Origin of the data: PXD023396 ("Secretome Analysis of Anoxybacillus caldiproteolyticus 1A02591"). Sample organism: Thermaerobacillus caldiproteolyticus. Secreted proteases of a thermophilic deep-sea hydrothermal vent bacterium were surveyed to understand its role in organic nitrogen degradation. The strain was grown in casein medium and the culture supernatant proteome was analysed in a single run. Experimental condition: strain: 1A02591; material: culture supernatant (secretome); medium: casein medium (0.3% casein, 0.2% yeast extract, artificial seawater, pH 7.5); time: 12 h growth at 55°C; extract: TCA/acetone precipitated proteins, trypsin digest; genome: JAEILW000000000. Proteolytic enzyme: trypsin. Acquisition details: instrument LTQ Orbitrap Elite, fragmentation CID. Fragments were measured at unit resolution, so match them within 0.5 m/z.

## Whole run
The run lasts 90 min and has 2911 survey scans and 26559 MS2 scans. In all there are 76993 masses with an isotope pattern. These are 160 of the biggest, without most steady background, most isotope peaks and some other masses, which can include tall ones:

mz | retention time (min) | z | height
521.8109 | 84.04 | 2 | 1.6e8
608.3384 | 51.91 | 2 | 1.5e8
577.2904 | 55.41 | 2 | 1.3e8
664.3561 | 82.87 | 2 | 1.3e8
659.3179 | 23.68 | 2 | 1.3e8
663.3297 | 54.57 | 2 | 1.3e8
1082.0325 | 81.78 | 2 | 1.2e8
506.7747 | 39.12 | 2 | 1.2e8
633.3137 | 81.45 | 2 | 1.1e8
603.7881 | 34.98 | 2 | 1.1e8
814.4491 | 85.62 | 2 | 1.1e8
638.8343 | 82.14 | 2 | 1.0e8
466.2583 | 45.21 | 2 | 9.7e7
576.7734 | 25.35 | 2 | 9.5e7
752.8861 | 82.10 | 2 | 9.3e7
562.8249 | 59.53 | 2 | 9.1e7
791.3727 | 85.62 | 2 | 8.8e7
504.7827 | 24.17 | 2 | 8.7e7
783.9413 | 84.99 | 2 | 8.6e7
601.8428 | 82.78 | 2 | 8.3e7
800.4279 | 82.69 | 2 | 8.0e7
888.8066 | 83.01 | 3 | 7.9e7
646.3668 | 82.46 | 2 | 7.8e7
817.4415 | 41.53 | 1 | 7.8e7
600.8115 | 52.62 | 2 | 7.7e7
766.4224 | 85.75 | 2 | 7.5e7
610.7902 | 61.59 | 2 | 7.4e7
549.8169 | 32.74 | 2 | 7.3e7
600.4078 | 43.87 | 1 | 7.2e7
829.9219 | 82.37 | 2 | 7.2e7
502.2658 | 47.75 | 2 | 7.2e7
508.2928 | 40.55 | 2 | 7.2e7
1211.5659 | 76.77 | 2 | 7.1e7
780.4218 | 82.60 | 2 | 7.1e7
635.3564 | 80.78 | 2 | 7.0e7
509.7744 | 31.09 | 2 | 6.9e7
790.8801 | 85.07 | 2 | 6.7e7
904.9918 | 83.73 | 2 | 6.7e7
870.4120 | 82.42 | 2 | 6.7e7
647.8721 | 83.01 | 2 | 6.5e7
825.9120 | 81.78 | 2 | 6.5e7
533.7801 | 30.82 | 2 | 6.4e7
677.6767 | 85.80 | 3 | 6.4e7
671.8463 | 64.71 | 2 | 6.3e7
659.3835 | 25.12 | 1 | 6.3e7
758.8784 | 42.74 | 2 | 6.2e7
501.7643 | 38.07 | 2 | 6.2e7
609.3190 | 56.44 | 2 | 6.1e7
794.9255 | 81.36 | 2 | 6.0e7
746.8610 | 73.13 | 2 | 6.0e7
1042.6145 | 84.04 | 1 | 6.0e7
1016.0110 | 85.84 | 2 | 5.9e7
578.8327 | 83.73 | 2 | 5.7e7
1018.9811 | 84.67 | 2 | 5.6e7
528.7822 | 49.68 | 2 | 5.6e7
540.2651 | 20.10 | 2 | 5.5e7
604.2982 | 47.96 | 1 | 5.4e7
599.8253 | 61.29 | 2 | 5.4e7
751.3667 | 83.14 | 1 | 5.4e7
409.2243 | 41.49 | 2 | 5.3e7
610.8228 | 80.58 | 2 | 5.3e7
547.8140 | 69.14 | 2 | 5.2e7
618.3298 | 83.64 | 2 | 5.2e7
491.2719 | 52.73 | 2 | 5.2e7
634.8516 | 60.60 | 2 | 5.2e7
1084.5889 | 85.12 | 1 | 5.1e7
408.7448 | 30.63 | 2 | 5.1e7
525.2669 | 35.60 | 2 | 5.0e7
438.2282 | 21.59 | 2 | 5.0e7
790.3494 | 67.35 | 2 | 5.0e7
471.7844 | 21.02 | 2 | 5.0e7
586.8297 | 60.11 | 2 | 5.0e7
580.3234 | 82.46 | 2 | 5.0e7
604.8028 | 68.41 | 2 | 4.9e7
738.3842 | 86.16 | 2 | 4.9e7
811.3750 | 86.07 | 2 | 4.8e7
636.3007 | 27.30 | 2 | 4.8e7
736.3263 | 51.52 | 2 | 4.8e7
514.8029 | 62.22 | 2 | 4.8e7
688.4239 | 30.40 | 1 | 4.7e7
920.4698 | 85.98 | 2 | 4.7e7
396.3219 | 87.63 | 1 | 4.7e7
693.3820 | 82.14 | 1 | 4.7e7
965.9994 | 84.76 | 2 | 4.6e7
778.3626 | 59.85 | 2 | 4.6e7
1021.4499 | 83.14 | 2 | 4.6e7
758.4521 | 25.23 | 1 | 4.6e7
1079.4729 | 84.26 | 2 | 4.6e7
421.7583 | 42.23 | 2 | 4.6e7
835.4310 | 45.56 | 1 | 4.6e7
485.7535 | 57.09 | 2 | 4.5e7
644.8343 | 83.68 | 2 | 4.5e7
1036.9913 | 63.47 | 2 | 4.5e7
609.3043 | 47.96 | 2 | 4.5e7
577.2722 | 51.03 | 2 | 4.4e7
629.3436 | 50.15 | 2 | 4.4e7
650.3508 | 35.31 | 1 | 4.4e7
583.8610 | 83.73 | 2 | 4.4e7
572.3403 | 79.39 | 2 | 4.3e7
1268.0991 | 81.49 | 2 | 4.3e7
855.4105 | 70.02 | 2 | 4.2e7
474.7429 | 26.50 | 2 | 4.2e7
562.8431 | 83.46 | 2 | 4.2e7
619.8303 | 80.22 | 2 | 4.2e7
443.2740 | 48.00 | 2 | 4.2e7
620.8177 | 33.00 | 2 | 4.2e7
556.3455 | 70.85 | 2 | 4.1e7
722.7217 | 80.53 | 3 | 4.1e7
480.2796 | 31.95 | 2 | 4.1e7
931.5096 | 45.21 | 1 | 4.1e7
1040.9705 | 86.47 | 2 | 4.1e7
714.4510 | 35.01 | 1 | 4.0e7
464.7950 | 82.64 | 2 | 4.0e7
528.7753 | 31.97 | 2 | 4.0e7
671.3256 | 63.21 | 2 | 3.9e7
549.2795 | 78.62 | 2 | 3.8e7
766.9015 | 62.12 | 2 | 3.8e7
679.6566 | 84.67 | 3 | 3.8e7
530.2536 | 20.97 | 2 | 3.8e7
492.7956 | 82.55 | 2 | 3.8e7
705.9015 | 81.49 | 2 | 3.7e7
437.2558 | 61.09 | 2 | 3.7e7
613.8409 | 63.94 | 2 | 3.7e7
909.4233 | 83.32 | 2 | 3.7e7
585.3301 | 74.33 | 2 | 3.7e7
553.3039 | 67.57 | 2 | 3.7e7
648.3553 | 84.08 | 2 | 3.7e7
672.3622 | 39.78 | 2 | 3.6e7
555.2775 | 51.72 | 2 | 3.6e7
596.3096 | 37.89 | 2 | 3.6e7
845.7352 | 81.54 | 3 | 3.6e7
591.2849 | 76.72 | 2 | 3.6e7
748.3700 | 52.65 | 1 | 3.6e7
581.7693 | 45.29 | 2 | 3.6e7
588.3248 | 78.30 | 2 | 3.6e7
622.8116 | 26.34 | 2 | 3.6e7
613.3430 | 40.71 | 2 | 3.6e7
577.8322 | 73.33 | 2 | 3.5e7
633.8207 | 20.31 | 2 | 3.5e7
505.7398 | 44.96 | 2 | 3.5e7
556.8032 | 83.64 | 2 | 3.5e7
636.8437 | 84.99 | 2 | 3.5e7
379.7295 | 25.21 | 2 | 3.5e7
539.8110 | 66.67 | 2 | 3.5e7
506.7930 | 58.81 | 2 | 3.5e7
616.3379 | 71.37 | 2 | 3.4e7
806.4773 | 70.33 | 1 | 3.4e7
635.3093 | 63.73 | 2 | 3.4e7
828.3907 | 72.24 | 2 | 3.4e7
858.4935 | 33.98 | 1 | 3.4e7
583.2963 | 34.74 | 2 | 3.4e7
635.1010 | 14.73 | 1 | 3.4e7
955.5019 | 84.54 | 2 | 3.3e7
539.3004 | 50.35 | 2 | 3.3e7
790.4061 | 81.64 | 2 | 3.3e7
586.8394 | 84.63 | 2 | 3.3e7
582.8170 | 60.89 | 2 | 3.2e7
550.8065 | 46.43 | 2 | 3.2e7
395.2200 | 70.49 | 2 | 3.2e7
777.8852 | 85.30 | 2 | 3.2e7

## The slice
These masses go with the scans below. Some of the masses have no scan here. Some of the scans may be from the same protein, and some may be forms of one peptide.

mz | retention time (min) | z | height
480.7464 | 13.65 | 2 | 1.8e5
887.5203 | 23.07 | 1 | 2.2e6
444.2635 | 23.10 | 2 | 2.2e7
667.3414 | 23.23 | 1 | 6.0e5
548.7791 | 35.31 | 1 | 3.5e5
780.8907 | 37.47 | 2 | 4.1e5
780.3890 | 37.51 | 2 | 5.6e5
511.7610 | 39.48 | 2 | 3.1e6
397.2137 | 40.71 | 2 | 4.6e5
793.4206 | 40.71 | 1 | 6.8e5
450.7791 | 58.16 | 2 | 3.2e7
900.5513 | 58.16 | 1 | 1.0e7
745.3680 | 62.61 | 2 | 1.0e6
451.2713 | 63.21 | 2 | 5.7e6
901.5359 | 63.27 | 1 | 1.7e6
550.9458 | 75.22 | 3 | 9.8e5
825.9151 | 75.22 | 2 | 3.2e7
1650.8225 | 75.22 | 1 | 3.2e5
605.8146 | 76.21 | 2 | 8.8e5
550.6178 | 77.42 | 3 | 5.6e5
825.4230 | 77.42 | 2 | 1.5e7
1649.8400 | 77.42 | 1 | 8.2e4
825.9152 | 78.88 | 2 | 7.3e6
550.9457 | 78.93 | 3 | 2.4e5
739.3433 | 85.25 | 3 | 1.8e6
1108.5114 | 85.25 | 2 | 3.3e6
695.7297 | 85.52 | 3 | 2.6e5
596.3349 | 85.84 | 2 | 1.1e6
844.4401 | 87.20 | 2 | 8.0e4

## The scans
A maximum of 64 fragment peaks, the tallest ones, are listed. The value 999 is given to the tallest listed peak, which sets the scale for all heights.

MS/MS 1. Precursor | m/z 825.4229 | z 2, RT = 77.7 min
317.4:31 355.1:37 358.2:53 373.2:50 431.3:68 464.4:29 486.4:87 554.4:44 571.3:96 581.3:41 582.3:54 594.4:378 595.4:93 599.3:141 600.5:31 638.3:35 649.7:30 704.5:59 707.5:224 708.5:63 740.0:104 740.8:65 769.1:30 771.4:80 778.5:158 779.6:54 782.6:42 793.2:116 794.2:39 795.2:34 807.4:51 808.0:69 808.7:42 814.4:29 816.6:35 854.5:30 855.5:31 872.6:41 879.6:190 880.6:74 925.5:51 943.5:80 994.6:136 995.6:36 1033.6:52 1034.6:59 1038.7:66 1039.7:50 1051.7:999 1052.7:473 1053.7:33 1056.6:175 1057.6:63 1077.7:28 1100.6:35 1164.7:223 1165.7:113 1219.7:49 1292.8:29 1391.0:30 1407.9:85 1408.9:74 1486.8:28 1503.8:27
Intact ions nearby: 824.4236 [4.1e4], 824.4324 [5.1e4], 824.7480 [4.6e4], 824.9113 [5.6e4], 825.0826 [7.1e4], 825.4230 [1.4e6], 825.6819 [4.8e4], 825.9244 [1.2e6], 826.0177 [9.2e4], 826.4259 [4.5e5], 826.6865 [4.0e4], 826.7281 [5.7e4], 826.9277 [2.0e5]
Matches: {"IEDQLGDTAIYNGIK": 0.99}
Fragment annotation: 317.4 (y3), 358.2 (b3), 431.3 (y4), 486.4 (b4), 571.3 (a5), 581.3 (b5-H2O), 582.3 (b5-NH3), 594.4 (y5), 595.4 (y5 isotope), 599.3 (b5), 600.5 (b5 isotope), 704.5 (y13^2), 707.5 (y6), 708.5 (y6 isotope), 769.1 (y14^2), 771.4 (b7), 778.5 (y7), 779.6 (y7 isotope), 816.6 (p-H2O^2), 854.5 (b8-H2O), 855.5 (b8-NH3), 872.6 (b8), 879.6 (y8), 880.6 (y8 isotope), 925.5 (b9-H2O), 943.5 (b9), 994.6 (y9), 995.6 (y9 isotope), 1033.6 (y10-H2O), 1034.6 (y10-NH3), 1038.7 (b10-H2O), 1051.7 (y10), 1052.7 (y10 isotope), 1056.6 (b10), 1057.6 (b10 isotope), 1164.7 (y11), 1165.7 (y11 isotope), 1219.7 (b11), 1292.8 (y12), 1407.9 (y13), 1408.9 (y13 isotope), 1486.8 (b14-NH3), 1503.8 (b14)

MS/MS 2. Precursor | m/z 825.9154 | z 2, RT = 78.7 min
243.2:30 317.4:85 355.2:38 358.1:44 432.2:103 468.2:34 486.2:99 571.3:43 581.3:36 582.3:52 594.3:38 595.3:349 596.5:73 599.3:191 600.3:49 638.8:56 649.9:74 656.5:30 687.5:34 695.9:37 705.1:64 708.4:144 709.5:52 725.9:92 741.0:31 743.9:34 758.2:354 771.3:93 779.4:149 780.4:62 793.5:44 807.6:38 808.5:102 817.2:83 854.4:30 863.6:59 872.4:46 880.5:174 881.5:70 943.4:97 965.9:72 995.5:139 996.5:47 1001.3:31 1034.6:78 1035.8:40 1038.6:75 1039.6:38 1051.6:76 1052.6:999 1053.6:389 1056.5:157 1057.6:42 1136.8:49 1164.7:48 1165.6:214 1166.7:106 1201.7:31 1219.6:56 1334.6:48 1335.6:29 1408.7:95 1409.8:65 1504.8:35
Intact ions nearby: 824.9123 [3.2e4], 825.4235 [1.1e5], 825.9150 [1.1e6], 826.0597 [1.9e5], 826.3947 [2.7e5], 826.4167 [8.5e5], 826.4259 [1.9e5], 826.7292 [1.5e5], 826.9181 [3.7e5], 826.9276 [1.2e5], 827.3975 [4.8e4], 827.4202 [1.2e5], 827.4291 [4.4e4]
Against scan 1, the neutral mass is about 0.98 Da heavier. The peaks in common include that scan's b4, b5, b7, b8, b9, b10, b11 and y3.
Matches: {"IEDQLGDTAIYN[+0.9840]GIK": 0.99}
Fragment annotation: 317.4 (y3), 358.1 (b3), 432.2 (y4), 468.2 (b4-H2O), 486.2 (b4), 571.3 (a5), 581.3 (b5-H2O), 582.3 (b5-NH3), 595.3 (y5), 596.5 (y5 isotope), 599.3 (b5), 600.3 (b5 isotope), 705.1 (y13^2), 708.4 (y6), 709.5 (y6 isotope), 771.3 (b7), 779.4 (y7), 780.4 (y7 isotope), 817.2 (p-H2O^2), 854.4 (b8-H2O), 872.4 (b8), 880.5 (y8), 881.5 (y8 isotope), 943.4 (b9), 995.5 (y9), 996.5 (y9 isotope), 1034.6 (y10-H2O), 1035.8 (y10-H2O isotope), 1038.6 (b10-H2O), 1052.6 (y10), 1053.6 (y10 isotope), 1056.5 (b10), 1057.6 (b10 isotope), 1165.6 (y11), 1166.7 (y11 isotope), 1201.7 (b11-H2O), 1219.6 (b11), 1334.6 (b12), 1335.6 (b12 isotope), 1408.7 (y13), 1409.8 (y13 isotope), 1504.8 (b14)

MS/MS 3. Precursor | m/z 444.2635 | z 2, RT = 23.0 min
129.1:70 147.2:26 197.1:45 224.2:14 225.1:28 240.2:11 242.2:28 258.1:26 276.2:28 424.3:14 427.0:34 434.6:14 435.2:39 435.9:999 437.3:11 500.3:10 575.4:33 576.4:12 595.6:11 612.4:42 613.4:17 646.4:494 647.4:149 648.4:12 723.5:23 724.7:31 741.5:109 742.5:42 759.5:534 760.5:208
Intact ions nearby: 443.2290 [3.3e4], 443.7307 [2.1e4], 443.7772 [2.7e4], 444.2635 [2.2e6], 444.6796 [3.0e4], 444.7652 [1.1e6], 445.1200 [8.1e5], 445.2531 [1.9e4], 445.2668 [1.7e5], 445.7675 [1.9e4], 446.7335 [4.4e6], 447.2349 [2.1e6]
Matches: {"KLAEGIEK": 0.95}
Fragment annotation: 129.1 (y1-H2O), 147.2 (y1), 225.1 (b2-NH3), 242.2 (b2), 258.1 (y2-H2O), 276.2 (y2), 424.3 (b4-H2O), 435.2 (p-H2O^2), 575.4 (y5), 576.4 (y5 isotope), 612.4 (b6), 613.4 (b6 isotope), 646.4 (y6), 647.4 (y6 isotope), 723.5 (b7-H2O), 741.5 (b7), 759.5 (y7), 760.5 (y7 isotope)

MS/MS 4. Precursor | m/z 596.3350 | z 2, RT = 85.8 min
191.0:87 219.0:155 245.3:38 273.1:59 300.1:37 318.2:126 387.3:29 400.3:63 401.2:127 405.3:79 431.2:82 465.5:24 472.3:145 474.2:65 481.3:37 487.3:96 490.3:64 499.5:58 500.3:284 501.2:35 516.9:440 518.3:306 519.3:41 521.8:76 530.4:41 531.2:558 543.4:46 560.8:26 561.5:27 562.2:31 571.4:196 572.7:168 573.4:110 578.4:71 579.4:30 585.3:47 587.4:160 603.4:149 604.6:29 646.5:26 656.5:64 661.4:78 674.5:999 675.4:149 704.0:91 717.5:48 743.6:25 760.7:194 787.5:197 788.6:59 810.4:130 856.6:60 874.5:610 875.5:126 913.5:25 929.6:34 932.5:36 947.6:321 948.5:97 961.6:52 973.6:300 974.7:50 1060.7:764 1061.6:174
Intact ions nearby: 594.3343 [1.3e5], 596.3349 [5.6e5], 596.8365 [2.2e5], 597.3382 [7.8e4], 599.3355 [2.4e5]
Matches: {"AFVSLAKDDLL": 0.99}
Fragment annotation: 191.0 (a2), 219.0 (b2), 245.3 (y2), 318.2 (b3), 387.3 (b4-H2O), 405.3 (b4), 487.3 (y9^2), 490.3 (a5), 500.3 (b5-H2O), 501.2 (b5-H2O isotope), 518.3 (b5), 519.3 (b5 isotope), 531.2 (b10^2), 571.4 (b6-H2O), 585.3 (y5-H2O), 587.4 (p-H2O^2), 603.4 (y5), 604.6 (y5 isotope), 656.5 (y6-H2O), 674.5 (y6), 675.4 (y6 isotope), 717.5 (b7), 787.5 (y7), 788.6 (y7 isotope), 856.6 (y8-H2O), 874.5 (y8), 875.5 (y8 isotope), 929.6 (b9-H2O), 947.6 (b9), 948.5 (b9 isotope), 973.6 (y9), 974.7 (y9 isotope), 1060.7 (b10), 1061.6 (b10 isotope)

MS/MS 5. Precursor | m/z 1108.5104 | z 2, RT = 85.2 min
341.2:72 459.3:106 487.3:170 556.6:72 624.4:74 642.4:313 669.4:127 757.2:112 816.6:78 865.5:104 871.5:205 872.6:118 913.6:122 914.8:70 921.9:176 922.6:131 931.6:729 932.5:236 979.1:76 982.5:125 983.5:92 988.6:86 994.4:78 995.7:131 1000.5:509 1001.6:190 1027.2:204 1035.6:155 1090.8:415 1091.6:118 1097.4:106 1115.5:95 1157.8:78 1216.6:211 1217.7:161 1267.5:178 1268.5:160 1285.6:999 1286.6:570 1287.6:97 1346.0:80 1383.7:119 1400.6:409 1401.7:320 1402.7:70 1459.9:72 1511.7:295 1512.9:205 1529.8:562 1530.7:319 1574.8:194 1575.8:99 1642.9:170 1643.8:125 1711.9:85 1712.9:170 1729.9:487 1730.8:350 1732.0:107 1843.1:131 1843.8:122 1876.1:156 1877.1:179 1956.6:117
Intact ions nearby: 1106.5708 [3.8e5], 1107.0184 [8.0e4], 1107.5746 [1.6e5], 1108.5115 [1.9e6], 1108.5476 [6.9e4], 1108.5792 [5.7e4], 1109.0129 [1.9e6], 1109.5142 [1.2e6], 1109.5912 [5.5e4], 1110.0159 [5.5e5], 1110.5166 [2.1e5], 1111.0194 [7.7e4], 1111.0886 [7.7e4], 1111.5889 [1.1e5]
Matches: {"YPIISIEDGLDENDWDGHK": 0.99}
Fragment annotation: 341.2 (y3), 459.3 (a4), 487.3 (b4), 556.6 (b5-H2O), 624.4 (y5-H2O), 642.4 (y5), 669.4 (b6-H2O), 816.6 (b7), 865.5 (y15^2), 871.5 (y7), 872.6 (y7 isotope), 913.6 (b8-H2O), 921.9 (y16^2), 931.6 (b8), 932.5 (b8 isotope), 982.5 (y8-H2O), 988.6 (b9), 1000.5 (y8), 1001.6 (y8 isotope), 1027.2 (y18^2), 1035.6 (b18^2), 1097.4 (y9-H2O), 1115.5 (y9), 1216.6 (b11), 1217.7 (b11 isotope), 1285.6 (y11), 1286.6 (y11 isotope), 1400.6 (y12), 1401.7 (y12 isotope), 1459.9 (b13), 1511.7 (y13-H2O), 1512.9 (y13-H2O isotope), 1529.8 (y13), 1530.7 (y13 isotope), 1574.8 (b14), 1575.8 (b14 isotope), 1642.9 (y14), 1643.8 (y14 isotope), 1729.9 (y15), 1730.8 (y15 isotope), 1843.1 (y16)

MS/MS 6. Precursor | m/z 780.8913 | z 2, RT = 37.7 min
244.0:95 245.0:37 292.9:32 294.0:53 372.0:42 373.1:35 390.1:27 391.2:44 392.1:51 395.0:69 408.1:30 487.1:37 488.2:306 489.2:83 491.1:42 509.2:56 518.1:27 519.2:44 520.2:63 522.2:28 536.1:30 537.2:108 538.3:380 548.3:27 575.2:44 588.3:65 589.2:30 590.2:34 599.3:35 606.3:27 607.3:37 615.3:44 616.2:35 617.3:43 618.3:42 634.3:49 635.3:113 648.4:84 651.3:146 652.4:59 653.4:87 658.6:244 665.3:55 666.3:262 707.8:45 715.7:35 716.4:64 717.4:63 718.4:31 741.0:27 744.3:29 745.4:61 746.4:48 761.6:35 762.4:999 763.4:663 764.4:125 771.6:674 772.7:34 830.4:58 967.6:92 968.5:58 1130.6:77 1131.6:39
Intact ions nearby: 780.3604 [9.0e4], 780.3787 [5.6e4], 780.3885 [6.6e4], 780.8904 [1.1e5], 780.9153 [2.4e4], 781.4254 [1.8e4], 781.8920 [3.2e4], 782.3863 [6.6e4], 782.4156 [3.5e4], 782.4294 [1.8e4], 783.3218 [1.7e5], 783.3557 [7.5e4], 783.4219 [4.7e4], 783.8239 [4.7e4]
Matches: {"EDGKYHLEGEGVVK selected as M+1": 0.99}
Fragment annotation: 575.2 (b5-H2O), 588.3 (y6), 589.2 (y6 isotope), 658.6 (y12^2), 771.6 (p-H2O^2), 830.4 (y8), 967.6 (y9), 968.5 (y9 isotope)

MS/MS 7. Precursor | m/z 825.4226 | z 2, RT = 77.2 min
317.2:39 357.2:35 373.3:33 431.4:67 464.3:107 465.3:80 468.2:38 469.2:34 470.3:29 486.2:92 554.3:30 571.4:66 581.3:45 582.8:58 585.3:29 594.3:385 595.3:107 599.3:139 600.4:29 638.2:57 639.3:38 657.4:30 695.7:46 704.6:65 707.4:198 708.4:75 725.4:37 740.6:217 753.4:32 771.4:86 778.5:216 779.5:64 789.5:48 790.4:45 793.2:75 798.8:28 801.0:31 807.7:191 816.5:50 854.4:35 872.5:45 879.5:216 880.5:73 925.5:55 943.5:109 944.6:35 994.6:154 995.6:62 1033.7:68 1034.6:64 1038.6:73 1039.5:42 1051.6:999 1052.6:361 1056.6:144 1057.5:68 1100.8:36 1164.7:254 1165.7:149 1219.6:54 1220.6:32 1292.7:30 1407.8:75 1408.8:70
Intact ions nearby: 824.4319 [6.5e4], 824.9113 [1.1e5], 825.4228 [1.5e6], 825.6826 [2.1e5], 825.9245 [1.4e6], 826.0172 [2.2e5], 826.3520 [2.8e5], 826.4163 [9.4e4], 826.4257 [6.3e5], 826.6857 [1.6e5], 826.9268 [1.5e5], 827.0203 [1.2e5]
Same precursor as scan 1. The peaks in common include scan 1's y7, y8, y9, y10, y11, y12, y13 and y13^2.
Matches: {"IEDQLGDTAIYNGIK": 0.99}
Fragment annotation: 317.2 (y3), 468.2 (b4-H2O), 486.2 (b4), 571.4 (a5), 581.3 (b5-H2O), 594.3 (y5), 595.3 (y5 isotope), 599.3 (b5), 600.4 (b5 isotope), 704.6 (y13^2), 707.4 (y6), 708.4 (y6 isotope), 753.4 (b7-H2O), 771.4 (b7), 778.5 (y7), 779.5 (y7 isotope), 816.5 (p-H2O^2), 854.4 (b8-H2O), 872.5 (b8), 879.5 (y8), 880.5 (y8 isotope), 925.5 (b9-H2O), 943.5 (b9), 944.6 (b9 isotope), 994.6 (y9), 995.6 (y9 isotope), 1038.6 (b10-H2O), 1051.6 (y10), 1052.6 (y10 isotope), 1056.6 (b10), 1057.5 (b10 isotope), 1164.7 (y11), 1165.7 (y11 isotope), 1219.6 (b11), 1220.6 (b11 isotope), 1292.7 (y12), 1407.8 (y13), 1408.8 (y13 isotope)

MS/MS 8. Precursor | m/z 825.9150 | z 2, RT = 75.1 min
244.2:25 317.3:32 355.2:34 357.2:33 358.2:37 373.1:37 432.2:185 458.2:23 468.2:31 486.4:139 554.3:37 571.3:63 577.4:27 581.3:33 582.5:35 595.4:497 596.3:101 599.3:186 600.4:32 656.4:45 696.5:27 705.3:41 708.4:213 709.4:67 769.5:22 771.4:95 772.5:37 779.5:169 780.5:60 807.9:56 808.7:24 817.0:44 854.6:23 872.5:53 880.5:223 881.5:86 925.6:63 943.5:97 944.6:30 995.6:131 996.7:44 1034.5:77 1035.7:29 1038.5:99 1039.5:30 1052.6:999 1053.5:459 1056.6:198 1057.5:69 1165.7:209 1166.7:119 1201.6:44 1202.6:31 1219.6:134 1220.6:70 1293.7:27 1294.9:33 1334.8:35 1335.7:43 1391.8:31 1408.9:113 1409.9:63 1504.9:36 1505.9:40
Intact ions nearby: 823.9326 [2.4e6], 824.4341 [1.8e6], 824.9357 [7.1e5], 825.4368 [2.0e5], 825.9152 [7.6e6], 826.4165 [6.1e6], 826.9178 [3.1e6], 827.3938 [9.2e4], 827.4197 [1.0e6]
The same precursor as scan 2, but 4 min earlier. Recurring here: scan 2's y5, y6, y7, y8, y9, y10, y11 and y13.
Matches: {"IEDQLGDTAIYN[+0.9840]GIK": 0.98}
Fragment annotation: 317.3 (y3), 358.2 (b3), 432.2 (y4), 458.2 (a4), 468.2 (b4-H2O), 486.4 (b4), 571.3 (a5), 577.4 (y5-H2O), 581.3 (b5-H2O), 582.5 (b5-NH3), 595.4 (y5), 596.3 (y5 isotope), 599.3 (b5), 600.4 (b5 isotope), 656.4 (b6), 708.4 (y6), 709.4 (y6 isotope), 769.5 (y14^2), 771.4 (b7), 772.5 (b7 isotope), 779.5 (y7), 780.5 (y7 isotope), 817.0 (p-H2O^2), 872.5 (b8), 880.5 (y8), 881.5 (y8 isotope), 943.5 (b9), 944.6 (b9 isotope), 995.6 (y9), 996.7 (y9 isotope), 1034.5 (y10-H2O), 1035.7 (y10-H2O isotope), 1038.5 (b10-H2O), 1052.6 (y10), 1053.5 (y10 isotope), 1056.6 (b10), 1057.5 (b10 isotope), 1165.7 (y11), 1166.7 (y11 isotope), 1201.6 (b11-H2O), 1219.6 (b11), 1220.6 (b11 isotope), 1293.7 (y12), 1334.8 (b12), 1408.9 (y13), 1409.9 (y13 isotope)

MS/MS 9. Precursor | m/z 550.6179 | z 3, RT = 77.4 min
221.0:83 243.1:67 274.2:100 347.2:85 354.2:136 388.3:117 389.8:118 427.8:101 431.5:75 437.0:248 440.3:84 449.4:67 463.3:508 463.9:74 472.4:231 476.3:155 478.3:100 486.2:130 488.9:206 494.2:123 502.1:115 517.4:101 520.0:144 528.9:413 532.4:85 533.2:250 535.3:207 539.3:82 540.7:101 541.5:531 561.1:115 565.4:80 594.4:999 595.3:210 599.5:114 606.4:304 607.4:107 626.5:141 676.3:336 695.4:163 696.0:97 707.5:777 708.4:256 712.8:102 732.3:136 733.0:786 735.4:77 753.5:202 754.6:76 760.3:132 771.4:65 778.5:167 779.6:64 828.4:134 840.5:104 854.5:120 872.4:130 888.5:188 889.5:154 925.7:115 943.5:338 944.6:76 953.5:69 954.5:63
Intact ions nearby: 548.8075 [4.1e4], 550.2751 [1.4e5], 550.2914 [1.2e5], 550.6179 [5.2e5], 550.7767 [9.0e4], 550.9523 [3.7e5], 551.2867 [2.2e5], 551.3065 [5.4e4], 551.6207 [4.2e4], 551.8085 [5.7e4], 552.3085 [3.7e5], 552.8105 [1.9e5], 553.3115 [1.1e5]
The same neutral mass as scan 1, at another charge and at about the same time. Shared peaks include scan 1's b4, b5, b7, b8, b9, y5, y6 and y7.
Matches: {"IEDQLGDTAIYNGIK": 0.99}
Fragment annotation: 389.8 (y7^2), 437.0 (b8^2), 440.3 (y8^2), 463.3 (b9-H2O^2), 472.4 (b9^2), 486.2 (b4), 520.0 (b10-H2O^2), 528.9 (b10^2), 594.4 (y5), 595.3 (y5 isotope), 599.5 (b5), 707.5 (y6), 708.4 (y6 isotope), 771.4 (b7), 778.5 (y7), 779.6 (y7 isotope), 872.4 (b8), 943.5 (b9), 944.6 (b9 isotope)

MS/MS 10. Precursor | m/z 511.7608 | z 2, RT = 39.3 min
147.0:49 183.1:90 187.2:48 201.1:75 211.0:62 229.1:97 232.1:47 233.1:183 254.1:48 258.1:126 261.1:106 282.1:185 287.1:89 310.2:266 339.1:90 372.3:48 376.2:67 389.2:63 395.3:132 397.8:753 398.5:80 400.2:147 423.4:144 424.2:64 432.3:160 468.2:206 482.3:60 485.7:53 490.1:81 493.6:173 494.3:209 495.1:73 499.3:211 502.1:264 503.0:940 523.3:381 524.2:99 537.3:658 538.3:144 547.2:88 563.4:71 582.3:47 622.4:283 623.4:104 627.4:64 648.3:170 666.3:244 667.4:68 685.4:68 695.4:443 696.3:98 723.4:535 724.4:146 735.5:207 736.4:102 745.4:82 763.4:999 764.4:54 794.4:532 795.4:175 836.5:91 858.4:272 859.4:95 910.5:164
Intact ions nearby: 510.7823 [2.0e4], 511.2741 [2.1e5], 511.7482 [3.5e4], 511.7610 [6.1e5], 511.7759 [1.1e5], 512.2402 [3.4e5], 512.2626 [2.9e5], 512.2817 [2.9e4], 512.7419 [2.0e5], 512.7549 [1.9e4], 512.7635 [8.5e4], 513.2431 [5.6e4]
Matches: unknown

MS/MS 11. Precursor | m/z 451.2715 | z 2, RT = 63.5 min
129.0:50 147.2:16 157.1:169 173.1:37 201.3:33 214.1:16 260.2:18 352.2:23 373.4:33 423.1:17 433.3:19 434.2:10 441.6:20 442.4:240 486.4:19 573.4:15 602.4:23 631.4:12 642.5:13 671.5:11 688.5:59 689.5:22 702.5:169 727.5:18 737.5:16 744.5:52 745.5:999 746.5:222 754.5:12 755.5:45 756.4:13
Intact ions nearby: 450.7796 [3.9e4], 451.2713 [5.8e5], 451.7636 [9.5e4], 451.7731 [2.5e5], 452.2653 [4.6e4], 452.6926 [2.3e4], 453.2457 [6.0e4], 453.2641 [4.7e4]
Matches: {"GVGN[+0.9840]SILIK": 0.99}
Fragment annotation: 157.1 (b2), 260.2 (y2), 373.4 (y3), 442.4 (p-H2O^2), 688.5 (y6), 689.5 (y6 isotope), 745.5 (y7), 746.5 (y7 isotope), 755.5 (b8), 756.4 (b8 isotope)

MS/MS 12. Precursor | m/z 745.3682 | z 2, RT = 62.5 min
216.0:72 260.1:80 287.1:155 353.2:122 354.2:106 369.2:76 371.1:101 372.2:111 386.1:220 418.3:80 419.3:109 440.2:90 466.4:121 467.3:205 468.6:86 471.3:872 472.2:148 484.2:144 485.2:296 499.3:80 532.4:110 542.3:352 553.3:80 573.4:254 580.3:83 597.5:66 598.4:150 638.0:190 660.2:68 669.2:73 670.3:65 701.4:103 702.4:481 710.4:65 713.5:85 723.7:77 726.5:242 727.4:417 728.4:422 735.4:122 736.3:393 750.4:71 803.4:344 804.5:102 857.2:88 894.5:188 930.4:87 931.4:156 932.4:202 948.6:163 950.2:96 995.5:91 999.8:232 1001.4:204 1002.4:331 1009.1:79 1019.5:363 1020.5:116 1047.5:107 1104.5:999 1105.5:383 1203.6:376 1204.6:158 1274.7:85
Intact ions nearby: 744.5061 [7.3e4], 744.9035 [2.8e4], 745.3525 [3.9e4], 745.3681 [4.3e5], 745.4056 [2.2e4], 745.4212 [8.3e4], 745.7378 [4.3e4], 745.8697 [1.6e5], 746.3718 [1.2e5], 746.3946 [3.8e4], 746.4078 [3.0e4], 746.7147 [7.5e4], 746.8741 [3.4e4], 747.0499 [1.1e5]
Matches: {"NTAVGDEGGFAPNLK": 0.99}
Fragment annotation: 216.0 (b2), 260.1 (y2), 287.1 (b3), 369.2 (b4-NH3), 386.1 (b4), 471.3 (y4), 472.2 (y4 isotope), 542.3 (y5), 638.0 (y13^2), 669.2 (b7-H2O), 736.3 (p-H2O^2), 803.4 (y8), 804.5 (y8 isotope), 930.4 (b10-H2O), 931.4 (b10-NH3), 932.4 (y9), 1001.4 (b11-H2O), 1002.4 (b11-NH3), 1019.5 (b11), 1020.5 (b11 isotope), 1047.5 (y10), 1104.5 (y11), 1105.5 (y11 isotope), 1203.6 (y12), 1204.6 (y12 isotope), 1274.7 (y13)

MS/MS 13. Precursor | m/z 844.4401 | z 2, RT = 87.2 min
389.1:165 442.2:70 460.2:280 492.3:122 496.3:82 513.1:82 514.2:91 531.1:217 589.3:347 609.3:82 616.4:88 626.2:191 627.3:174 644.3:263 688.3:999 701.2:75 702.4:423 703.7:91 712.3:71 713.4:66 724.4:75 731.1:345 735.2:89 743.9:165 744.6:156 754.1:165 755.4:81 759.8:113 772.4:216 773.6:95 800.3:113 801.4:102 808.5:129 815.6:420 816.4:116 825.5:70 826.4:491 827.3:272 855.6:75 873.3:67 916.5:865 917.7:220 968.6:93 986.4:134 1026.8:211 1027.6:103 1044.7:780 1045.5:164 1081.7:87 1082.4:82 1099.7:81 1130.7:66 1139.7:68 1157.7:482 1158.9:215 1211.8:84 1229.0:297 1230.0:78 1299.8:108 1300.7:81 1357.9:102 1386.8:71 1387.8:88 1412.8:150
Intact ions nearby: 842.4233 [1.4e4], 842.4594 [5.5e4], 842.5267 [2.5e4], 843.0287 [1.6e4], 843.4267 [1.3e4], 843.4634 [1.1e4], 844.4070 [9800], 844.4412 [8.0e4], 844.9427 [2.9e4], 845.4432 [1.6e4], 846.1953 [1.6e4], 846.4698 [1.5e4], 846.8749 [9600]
Matches: {"SNEEALQTIIEAIEK": 0.99}
Fragment annotation: 389.1 (y3), 460.2 (b4 or y4), 513.1 (b5-H2O), 514.2 (b5-NH3), 531.1 (b5), 589.3 (y5), 616.4 (a6), 626.2 (b6-H2O), 644.3 (b6), 702.4 (y6), 743.9 (y13^2), 755.4 (b7-NH3), 772.4 (b7), 815.6 (y7), 855.6 (b8-H2O), 873.3 (b8), 916.5 (y8), 917.7 (y8 isotope), 986.4 (b9), 1044.7 (y9), 1045.5 (y9 isotope), 1099.7 (b10), 1139.7 (y10-H2O), 1157.7 (y10), 1158.9 (y10 isotope), 1299.8 (b12), 1300.7 (b12 isotope), 1357.9 (y12), 1412.8 (b13)

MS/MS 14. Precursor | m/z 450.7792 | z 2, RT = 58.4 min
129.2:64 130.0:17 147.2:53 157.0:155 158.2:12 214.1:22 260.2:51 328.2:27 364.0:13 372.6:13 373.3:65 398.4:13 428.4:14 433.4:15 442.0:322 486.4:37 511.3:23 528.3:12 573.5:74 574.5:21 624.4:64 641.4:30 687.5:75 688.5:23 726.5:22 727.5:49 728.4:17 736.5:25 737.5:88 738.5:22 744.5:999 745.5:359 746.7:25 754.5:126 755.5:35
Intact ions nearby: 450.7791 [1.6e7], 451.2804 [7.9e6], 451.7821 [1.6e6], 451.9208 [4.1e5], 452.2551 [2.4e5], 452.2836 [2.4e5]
Against scan 11, this peptide measures about 0.98 Da lighter. Shared peaks include scan 11's b2, y2 and y3.
Matches: {"GVGNSILIK": 0.99}
Fragment annotation: 147.2 (y1), 157.0 (b2), 214.1 (b3), 260.2 (y2), 328.2 (b4), 373.3 (y3), 442.0 (p-H2O^2), 486.4 (y4), 511.3 (b6-NH3), 528.3 (b6), 573.5 (y5), 574.5 (y5 isotope), 624.4 (b7-NH3), 641.4 (b7), 687.5 (y6), 688.5 (y6 isotope), 727.5 (y7-NH3), 728.4 (y7-NH3 isotope), 736.5 (b8-H2O), 737.5 (b8-NH3), 738.5 (b8-NH3 isotope), 744.5 (y7), 745.5 (y7 isotope), 754.5 (b8), 755.5 (b8 isotope)

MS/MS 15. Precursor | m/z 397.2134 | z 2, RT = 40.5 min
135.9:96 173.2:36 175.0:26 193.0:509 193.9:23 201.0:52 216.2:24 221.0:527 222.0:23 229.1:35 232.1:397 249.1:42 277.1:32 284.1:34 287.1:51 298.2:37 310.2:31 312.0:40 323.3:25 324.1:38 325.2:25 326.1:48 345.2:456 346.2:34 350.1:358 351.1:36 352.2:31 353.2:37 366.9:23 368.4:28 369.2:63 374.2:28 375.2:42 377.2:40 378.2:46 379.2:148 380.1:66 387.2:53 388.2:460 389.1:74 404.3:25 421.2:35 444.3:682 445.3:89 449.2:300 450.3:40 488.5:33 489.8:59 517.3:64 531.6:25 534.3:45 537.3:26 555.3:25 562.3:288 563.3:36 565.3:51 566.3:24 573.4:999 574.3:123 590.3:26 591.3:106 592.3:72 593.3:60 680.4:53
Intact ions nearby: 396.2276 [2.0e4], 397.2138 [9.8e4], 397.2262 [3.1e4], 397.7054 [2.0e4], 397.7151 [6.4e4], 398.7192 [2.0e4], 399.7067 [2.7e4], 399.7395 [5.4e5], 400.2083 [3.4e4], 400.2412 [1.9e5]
Matches: {"GYEVIGR": 0.90, "GYEVLGR": 0.10}
Leucine and isoleucine cannot be told apart here.
Fragment annotation for the leading candidate: 135.9 (Imm-Y), 175.0 (y1), 193.0 (a2), 221.0 (b2), 232.1 (y2), 345.2 (y3), 350.1 (b3), 351.1 (b3 isotope), 388.2 (p-H2O^2), 444.3 (y4), 445.3 (y4 isotope), 449.2 (b4), 450.3 (b4 isotope), 555.3 (y5-H2O), 562.3 (b5), 563.3 (b5 isotope), 573.4 (y5), 574.3 (y5 isotope), 591.3 (a6)

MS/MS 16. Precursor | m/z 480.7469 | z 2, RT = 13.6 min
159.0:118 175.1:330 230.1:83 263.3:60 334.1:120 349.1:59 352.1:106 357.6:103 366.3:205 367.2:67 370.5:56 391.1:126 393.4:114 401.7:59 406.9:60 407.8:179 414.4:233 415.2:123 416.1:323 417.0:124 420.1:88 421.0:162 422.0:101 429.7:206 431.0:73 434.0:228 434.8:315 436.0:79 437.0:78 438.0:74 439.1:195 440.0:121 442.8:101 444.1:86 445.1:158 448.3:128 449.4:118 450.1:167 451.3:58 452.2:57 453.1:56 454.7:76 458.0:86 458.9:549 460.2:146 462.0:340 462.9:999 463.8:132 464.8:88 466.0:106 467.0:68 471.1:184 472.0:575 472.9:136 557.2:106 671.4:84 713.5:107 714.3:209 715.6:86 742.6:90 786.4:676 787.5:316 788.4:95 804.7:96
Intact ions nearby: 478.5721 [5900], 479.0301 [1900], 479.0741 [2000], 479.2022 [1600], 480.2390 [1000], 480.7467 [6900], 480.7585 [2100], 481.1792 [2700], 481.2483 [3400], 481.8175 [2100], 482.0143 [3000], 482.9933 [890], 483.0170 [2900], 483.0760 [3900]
Matches: {"TGAPSRTDR": 0.75}
Fragment annotation: 159.0 (b2), 175.1 (y1), 230.1 (b3), 366.3 (y6^2), 391.1 (y3), 401.7 (y7^2), 472.0 (p-H2O^2), 671.4 (b7), 714.3 (y6-NH3), 786.4 (b8), 787.5 (b8 isotope)

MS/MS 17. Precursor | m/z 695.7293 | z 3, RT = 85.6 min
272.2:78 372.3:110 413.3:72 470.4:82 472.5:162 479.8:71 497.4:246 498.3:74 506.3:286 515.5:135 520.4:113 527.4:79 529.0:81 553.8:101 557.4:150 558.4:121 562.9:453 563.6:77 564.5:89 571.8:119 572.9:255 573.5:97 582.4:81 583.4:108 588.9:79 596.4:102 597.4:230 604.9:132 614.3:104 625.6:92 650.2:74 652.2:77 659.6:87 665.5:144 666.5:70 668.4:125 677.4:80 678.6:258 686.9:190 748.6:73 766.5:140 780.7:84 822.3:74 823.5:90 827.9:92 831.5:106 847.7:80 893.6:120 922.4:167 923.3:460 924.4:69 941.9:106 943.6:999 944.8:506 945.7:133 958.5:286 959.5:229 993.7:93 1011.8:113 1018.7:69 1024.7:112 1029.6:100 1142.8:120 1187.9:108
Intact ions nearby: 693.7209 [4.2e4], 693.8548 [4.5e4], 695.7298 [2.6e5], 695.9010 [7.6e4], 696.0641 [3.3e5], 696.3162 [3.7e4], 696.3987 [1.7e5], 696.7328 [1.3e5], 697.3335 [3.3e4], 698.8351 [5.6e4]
Matches: no confident match

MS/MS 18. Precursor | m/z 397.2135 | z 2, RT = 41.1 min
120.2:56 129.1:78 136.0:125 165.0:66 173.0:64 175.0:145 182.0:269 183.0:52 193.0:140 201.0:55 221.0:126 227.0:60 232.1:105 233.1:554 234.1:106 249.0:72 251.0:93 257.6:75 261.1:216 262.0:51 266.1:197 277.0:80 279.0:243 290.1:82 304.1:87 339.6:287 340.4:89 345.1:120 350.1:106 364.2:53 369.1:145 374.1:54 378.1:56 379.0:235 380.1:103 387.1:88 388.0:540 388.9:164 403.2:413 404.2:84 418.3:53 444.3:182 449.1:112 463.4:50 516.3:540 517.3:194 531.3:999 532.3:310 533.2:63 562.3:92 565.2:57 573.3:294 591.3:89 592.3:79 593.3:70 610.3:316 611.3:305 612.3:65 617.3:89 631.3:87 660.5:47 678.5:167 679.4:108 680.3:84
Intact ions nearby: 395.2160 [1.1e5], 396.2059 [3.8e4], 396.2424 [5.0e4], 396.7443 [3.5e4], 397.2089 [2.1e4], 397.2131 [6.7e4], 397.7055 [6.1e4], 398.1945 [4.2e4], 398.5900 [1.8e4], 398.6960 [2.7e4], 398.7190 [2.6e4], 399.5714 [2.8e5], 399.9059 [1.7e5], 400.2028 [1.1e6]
The same precursor as scan 15. Shared peaks include that scan's b3, b4, b5, y1, y2, y3, y4 and y5.
Matches: {"GYEVIGR": 0.90, "GYEVLGR": 0.10}
Leucine and isoleucine cannot be told apart here.
Fragment annotation for the leading candidate: 136.0 (Imm-Y), 175.0 (y1), 193.0 (a2), 221.0 (b2), 232.1 (y2), 345.1 (y3), 350.1 (b3), 388.0 (p-H2O^2), 444.3 (y4), 449.1 (b4), 562.3 (b5), 573.3 (y5)

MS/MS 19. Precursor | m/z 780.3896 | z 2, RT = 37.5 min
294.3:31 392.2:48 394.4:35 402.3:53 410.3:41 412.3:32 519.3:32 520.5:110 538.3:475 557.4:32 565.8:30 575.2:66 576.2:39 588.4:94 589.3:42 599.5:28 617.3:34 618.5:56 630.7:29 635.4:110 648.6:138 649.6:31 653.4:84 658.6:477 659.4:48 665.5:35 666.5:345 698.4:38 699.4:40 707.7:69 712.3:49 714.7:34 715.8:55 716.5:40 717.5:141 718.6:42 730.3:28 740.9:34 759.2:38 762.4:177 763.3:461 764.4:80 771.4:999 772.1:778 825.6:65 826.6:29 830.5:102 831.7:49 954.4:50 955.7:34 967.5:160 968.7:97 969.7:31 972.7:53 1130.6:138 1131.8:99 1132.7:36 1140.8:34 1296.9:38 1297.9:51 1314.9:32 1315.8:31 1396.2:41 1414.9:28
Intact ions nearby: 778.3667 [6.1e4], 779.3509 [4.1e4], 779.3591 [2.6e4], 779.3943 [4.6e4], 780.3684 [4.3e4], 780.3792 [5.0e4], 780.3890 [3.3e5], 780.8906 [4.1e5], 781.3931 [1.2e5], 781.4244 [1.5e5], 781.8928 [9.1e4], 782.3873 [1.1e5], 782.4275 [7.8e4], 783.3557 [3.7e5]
Matches: {"EDGKYHLEGEGVVK": 0.99}
Fragment annotation: 412.3 (b4-H2O), 575.2 (b5-H2O), 588.4 (y6), 589.3 (y6 isotope), 658.6 (y12^2), 699.4 (y7-H2O), 712.3 (b6-H2O), 717.5 (y7), 718.6 (y7 isotope), 730.3 (b6), 771.4 (p-H2O^2), 825.6 (b7-H2O), 826.6 (b7-H2O isotope), 830.5 (y8), 831.7 (y8 isotope), 954.4 (b8-H2O), 967.5 (y9), 968.7 (y9 isotope), 1130.6 (y10), 1131.8 (y10 isotope)

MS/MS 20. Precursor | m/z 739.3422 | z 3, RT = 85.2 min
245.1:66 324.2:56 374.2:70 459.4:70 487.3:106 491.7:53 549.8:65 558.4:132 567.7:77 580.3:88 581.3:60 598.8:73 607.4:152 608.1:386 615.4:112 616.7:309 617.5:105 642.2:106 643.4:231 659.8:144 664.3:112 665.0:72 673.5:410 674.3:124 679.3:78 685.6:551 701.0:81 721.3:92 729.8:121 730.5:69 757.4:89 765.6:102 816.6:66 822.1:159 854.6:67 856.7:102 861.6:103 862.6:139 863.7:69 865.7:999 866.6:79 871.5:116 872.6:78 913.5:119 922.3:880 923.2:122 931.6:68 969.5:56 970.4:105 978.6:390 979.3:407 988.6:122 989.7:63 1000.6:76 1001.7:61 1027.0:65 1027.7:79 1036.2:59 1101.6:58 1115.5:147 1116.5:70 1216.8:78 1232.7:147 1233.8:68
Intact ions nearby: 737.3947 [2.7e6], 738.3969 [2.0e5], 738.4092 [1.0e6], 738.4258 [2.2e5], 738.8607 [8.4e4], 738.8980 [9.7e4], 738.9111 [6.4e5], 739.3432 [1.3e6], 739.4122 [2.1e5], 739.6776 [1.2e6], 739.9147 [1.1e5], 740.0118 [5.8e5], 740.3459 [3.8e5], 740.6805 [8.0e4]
The same neutral mass as scan 5, at another charge and at about the same time. Shared peaks include that scan's b9, b11, y5, y7, y8, y9, y15^2 and y16^2.
Matches: {"YPIISIEDGLDENDWDGHK": 0.99}
Fragment annotation: 324.2 (y3-NH3), 374.2 (b3), 459.4 (a4), 487.3 (b4), 558.4 (y9^2), 642.2 (y5), 643.4 (y11^2), 664.3 (b12-H2O^2), 673.5 (b12^2), 701.0 (y12^2), 721.3 (b13-H2O^2), 757.4 (y6), 765.6 (y13^2), 816.6 (b7), 822.1 (y14^2), 865.7 (y15^2), 871.5 (y7), 872.6 (y7 isotope), 922.3 (y16^2), 931.6 (b8), 969.5 (y17-H2O^2), 978.6 (y17^2), 988.6 (b9), 989.7 (b9 isotope), 1000.6 (y8), 1001.7 (y8 isotope), 1101.6 (b10), 1115.5 (y9), 1116.5 (y9 isotope), 1216.8 (b11)

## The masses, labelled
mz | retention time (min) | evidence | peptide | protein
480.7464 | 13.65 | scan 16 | TGAPSRTDR (uncertain) | eno, if the peptide is right
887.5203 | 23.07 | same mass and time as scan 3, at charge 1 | KLAEGIEK | eno
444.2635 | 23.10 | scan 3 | KLAEGIEK | eno
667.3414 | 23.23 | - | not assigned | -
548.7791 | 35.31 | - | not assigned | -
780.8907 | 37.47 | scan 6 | EDGKYHLEGEGVVK selected as M+1 | eno
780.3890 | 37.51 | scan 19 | EDGKYHLEGEGVVK | eno
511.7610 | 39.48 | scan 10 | not assigned | -
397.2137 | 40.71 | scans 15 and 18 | GYEVIGR | CBS domain-containing protein (A0A7V9Z3R9)
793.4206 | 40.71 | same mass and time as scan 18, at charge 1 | GYEVIGR | CBS domain-containing protein (A0A7V9Z3R9)
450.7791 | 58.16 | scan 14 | GVGNSILIK | eno
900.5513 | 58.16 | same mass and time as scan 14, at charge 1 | GVGNSILIK | eno
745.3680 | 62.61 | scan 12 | NTAVGDEGGFAPNLK | eno
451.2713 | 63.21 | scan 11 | GVGN[+0.9840]SILIK | eno
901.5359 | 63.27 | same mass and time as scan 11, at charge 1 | GVGN[+0.9840]SILIK | eno
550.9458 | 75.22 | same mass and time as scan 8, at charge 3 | IEDQLGDTAIYN[+0.9840]GIK | eno
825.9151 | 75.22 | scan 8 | IEDQLGDTAIYN[+0.9840]GIK | eno
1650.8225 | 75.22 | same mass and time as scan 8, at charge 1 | IEDQLGDTAIYN[+0.9840]GIK | eno
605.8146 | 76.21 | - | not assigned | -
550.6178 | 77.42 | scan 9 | IEDQLGDTAIYNGIK | eno
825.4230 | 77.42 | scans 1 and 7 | IEDQLGDTAIYNGIK | eno
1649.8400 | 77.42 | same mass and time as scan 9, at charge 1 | IEDQLGDTAIYNGIK | eno
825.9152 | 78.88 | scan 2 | IEDQLGDTAIYN[+0.9840]GIK | eno
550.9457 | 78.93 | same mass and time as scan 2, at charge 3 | IEDQLGDTAIYN[+0.9840]GIK | eno
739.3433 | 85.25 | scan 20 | YPIISIEDGLDENDWDGHK | eno
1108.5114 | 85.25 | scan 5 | YPIISIEDGLDENDWDGHK | eno
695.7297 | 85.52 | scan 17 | not assigned | -
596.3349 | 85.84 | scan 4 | AFVSLAKDDLL | CBS domain-containing protein (A0A7V9Z3R9)
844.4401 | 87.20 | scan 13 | SNEEALQTIIEAIEK | eno

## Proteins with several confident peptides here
- Scans 1, 2, 3, 5, 6, 7, 8, 9, 11, 12, 13, 14, 19 and 20: 7 peptides of Enolase (eno, A0A7W0BZ67, Thermaerobacillus caldiproteolyticus). These scans cover residues 199-228, 252-265, 281-299, 323-339 and 409-423 of its 430 residues. Scan 16 may belong here too.
- Scans 4, 15 and 18: 2 peptides of CBS domain-containing protein (HNR31_000269, A0A7V9Z3R9, Thermaerobacillus caldiproteolyticus). These scans cover residues 174-180 and 189-199 of its 199 residues.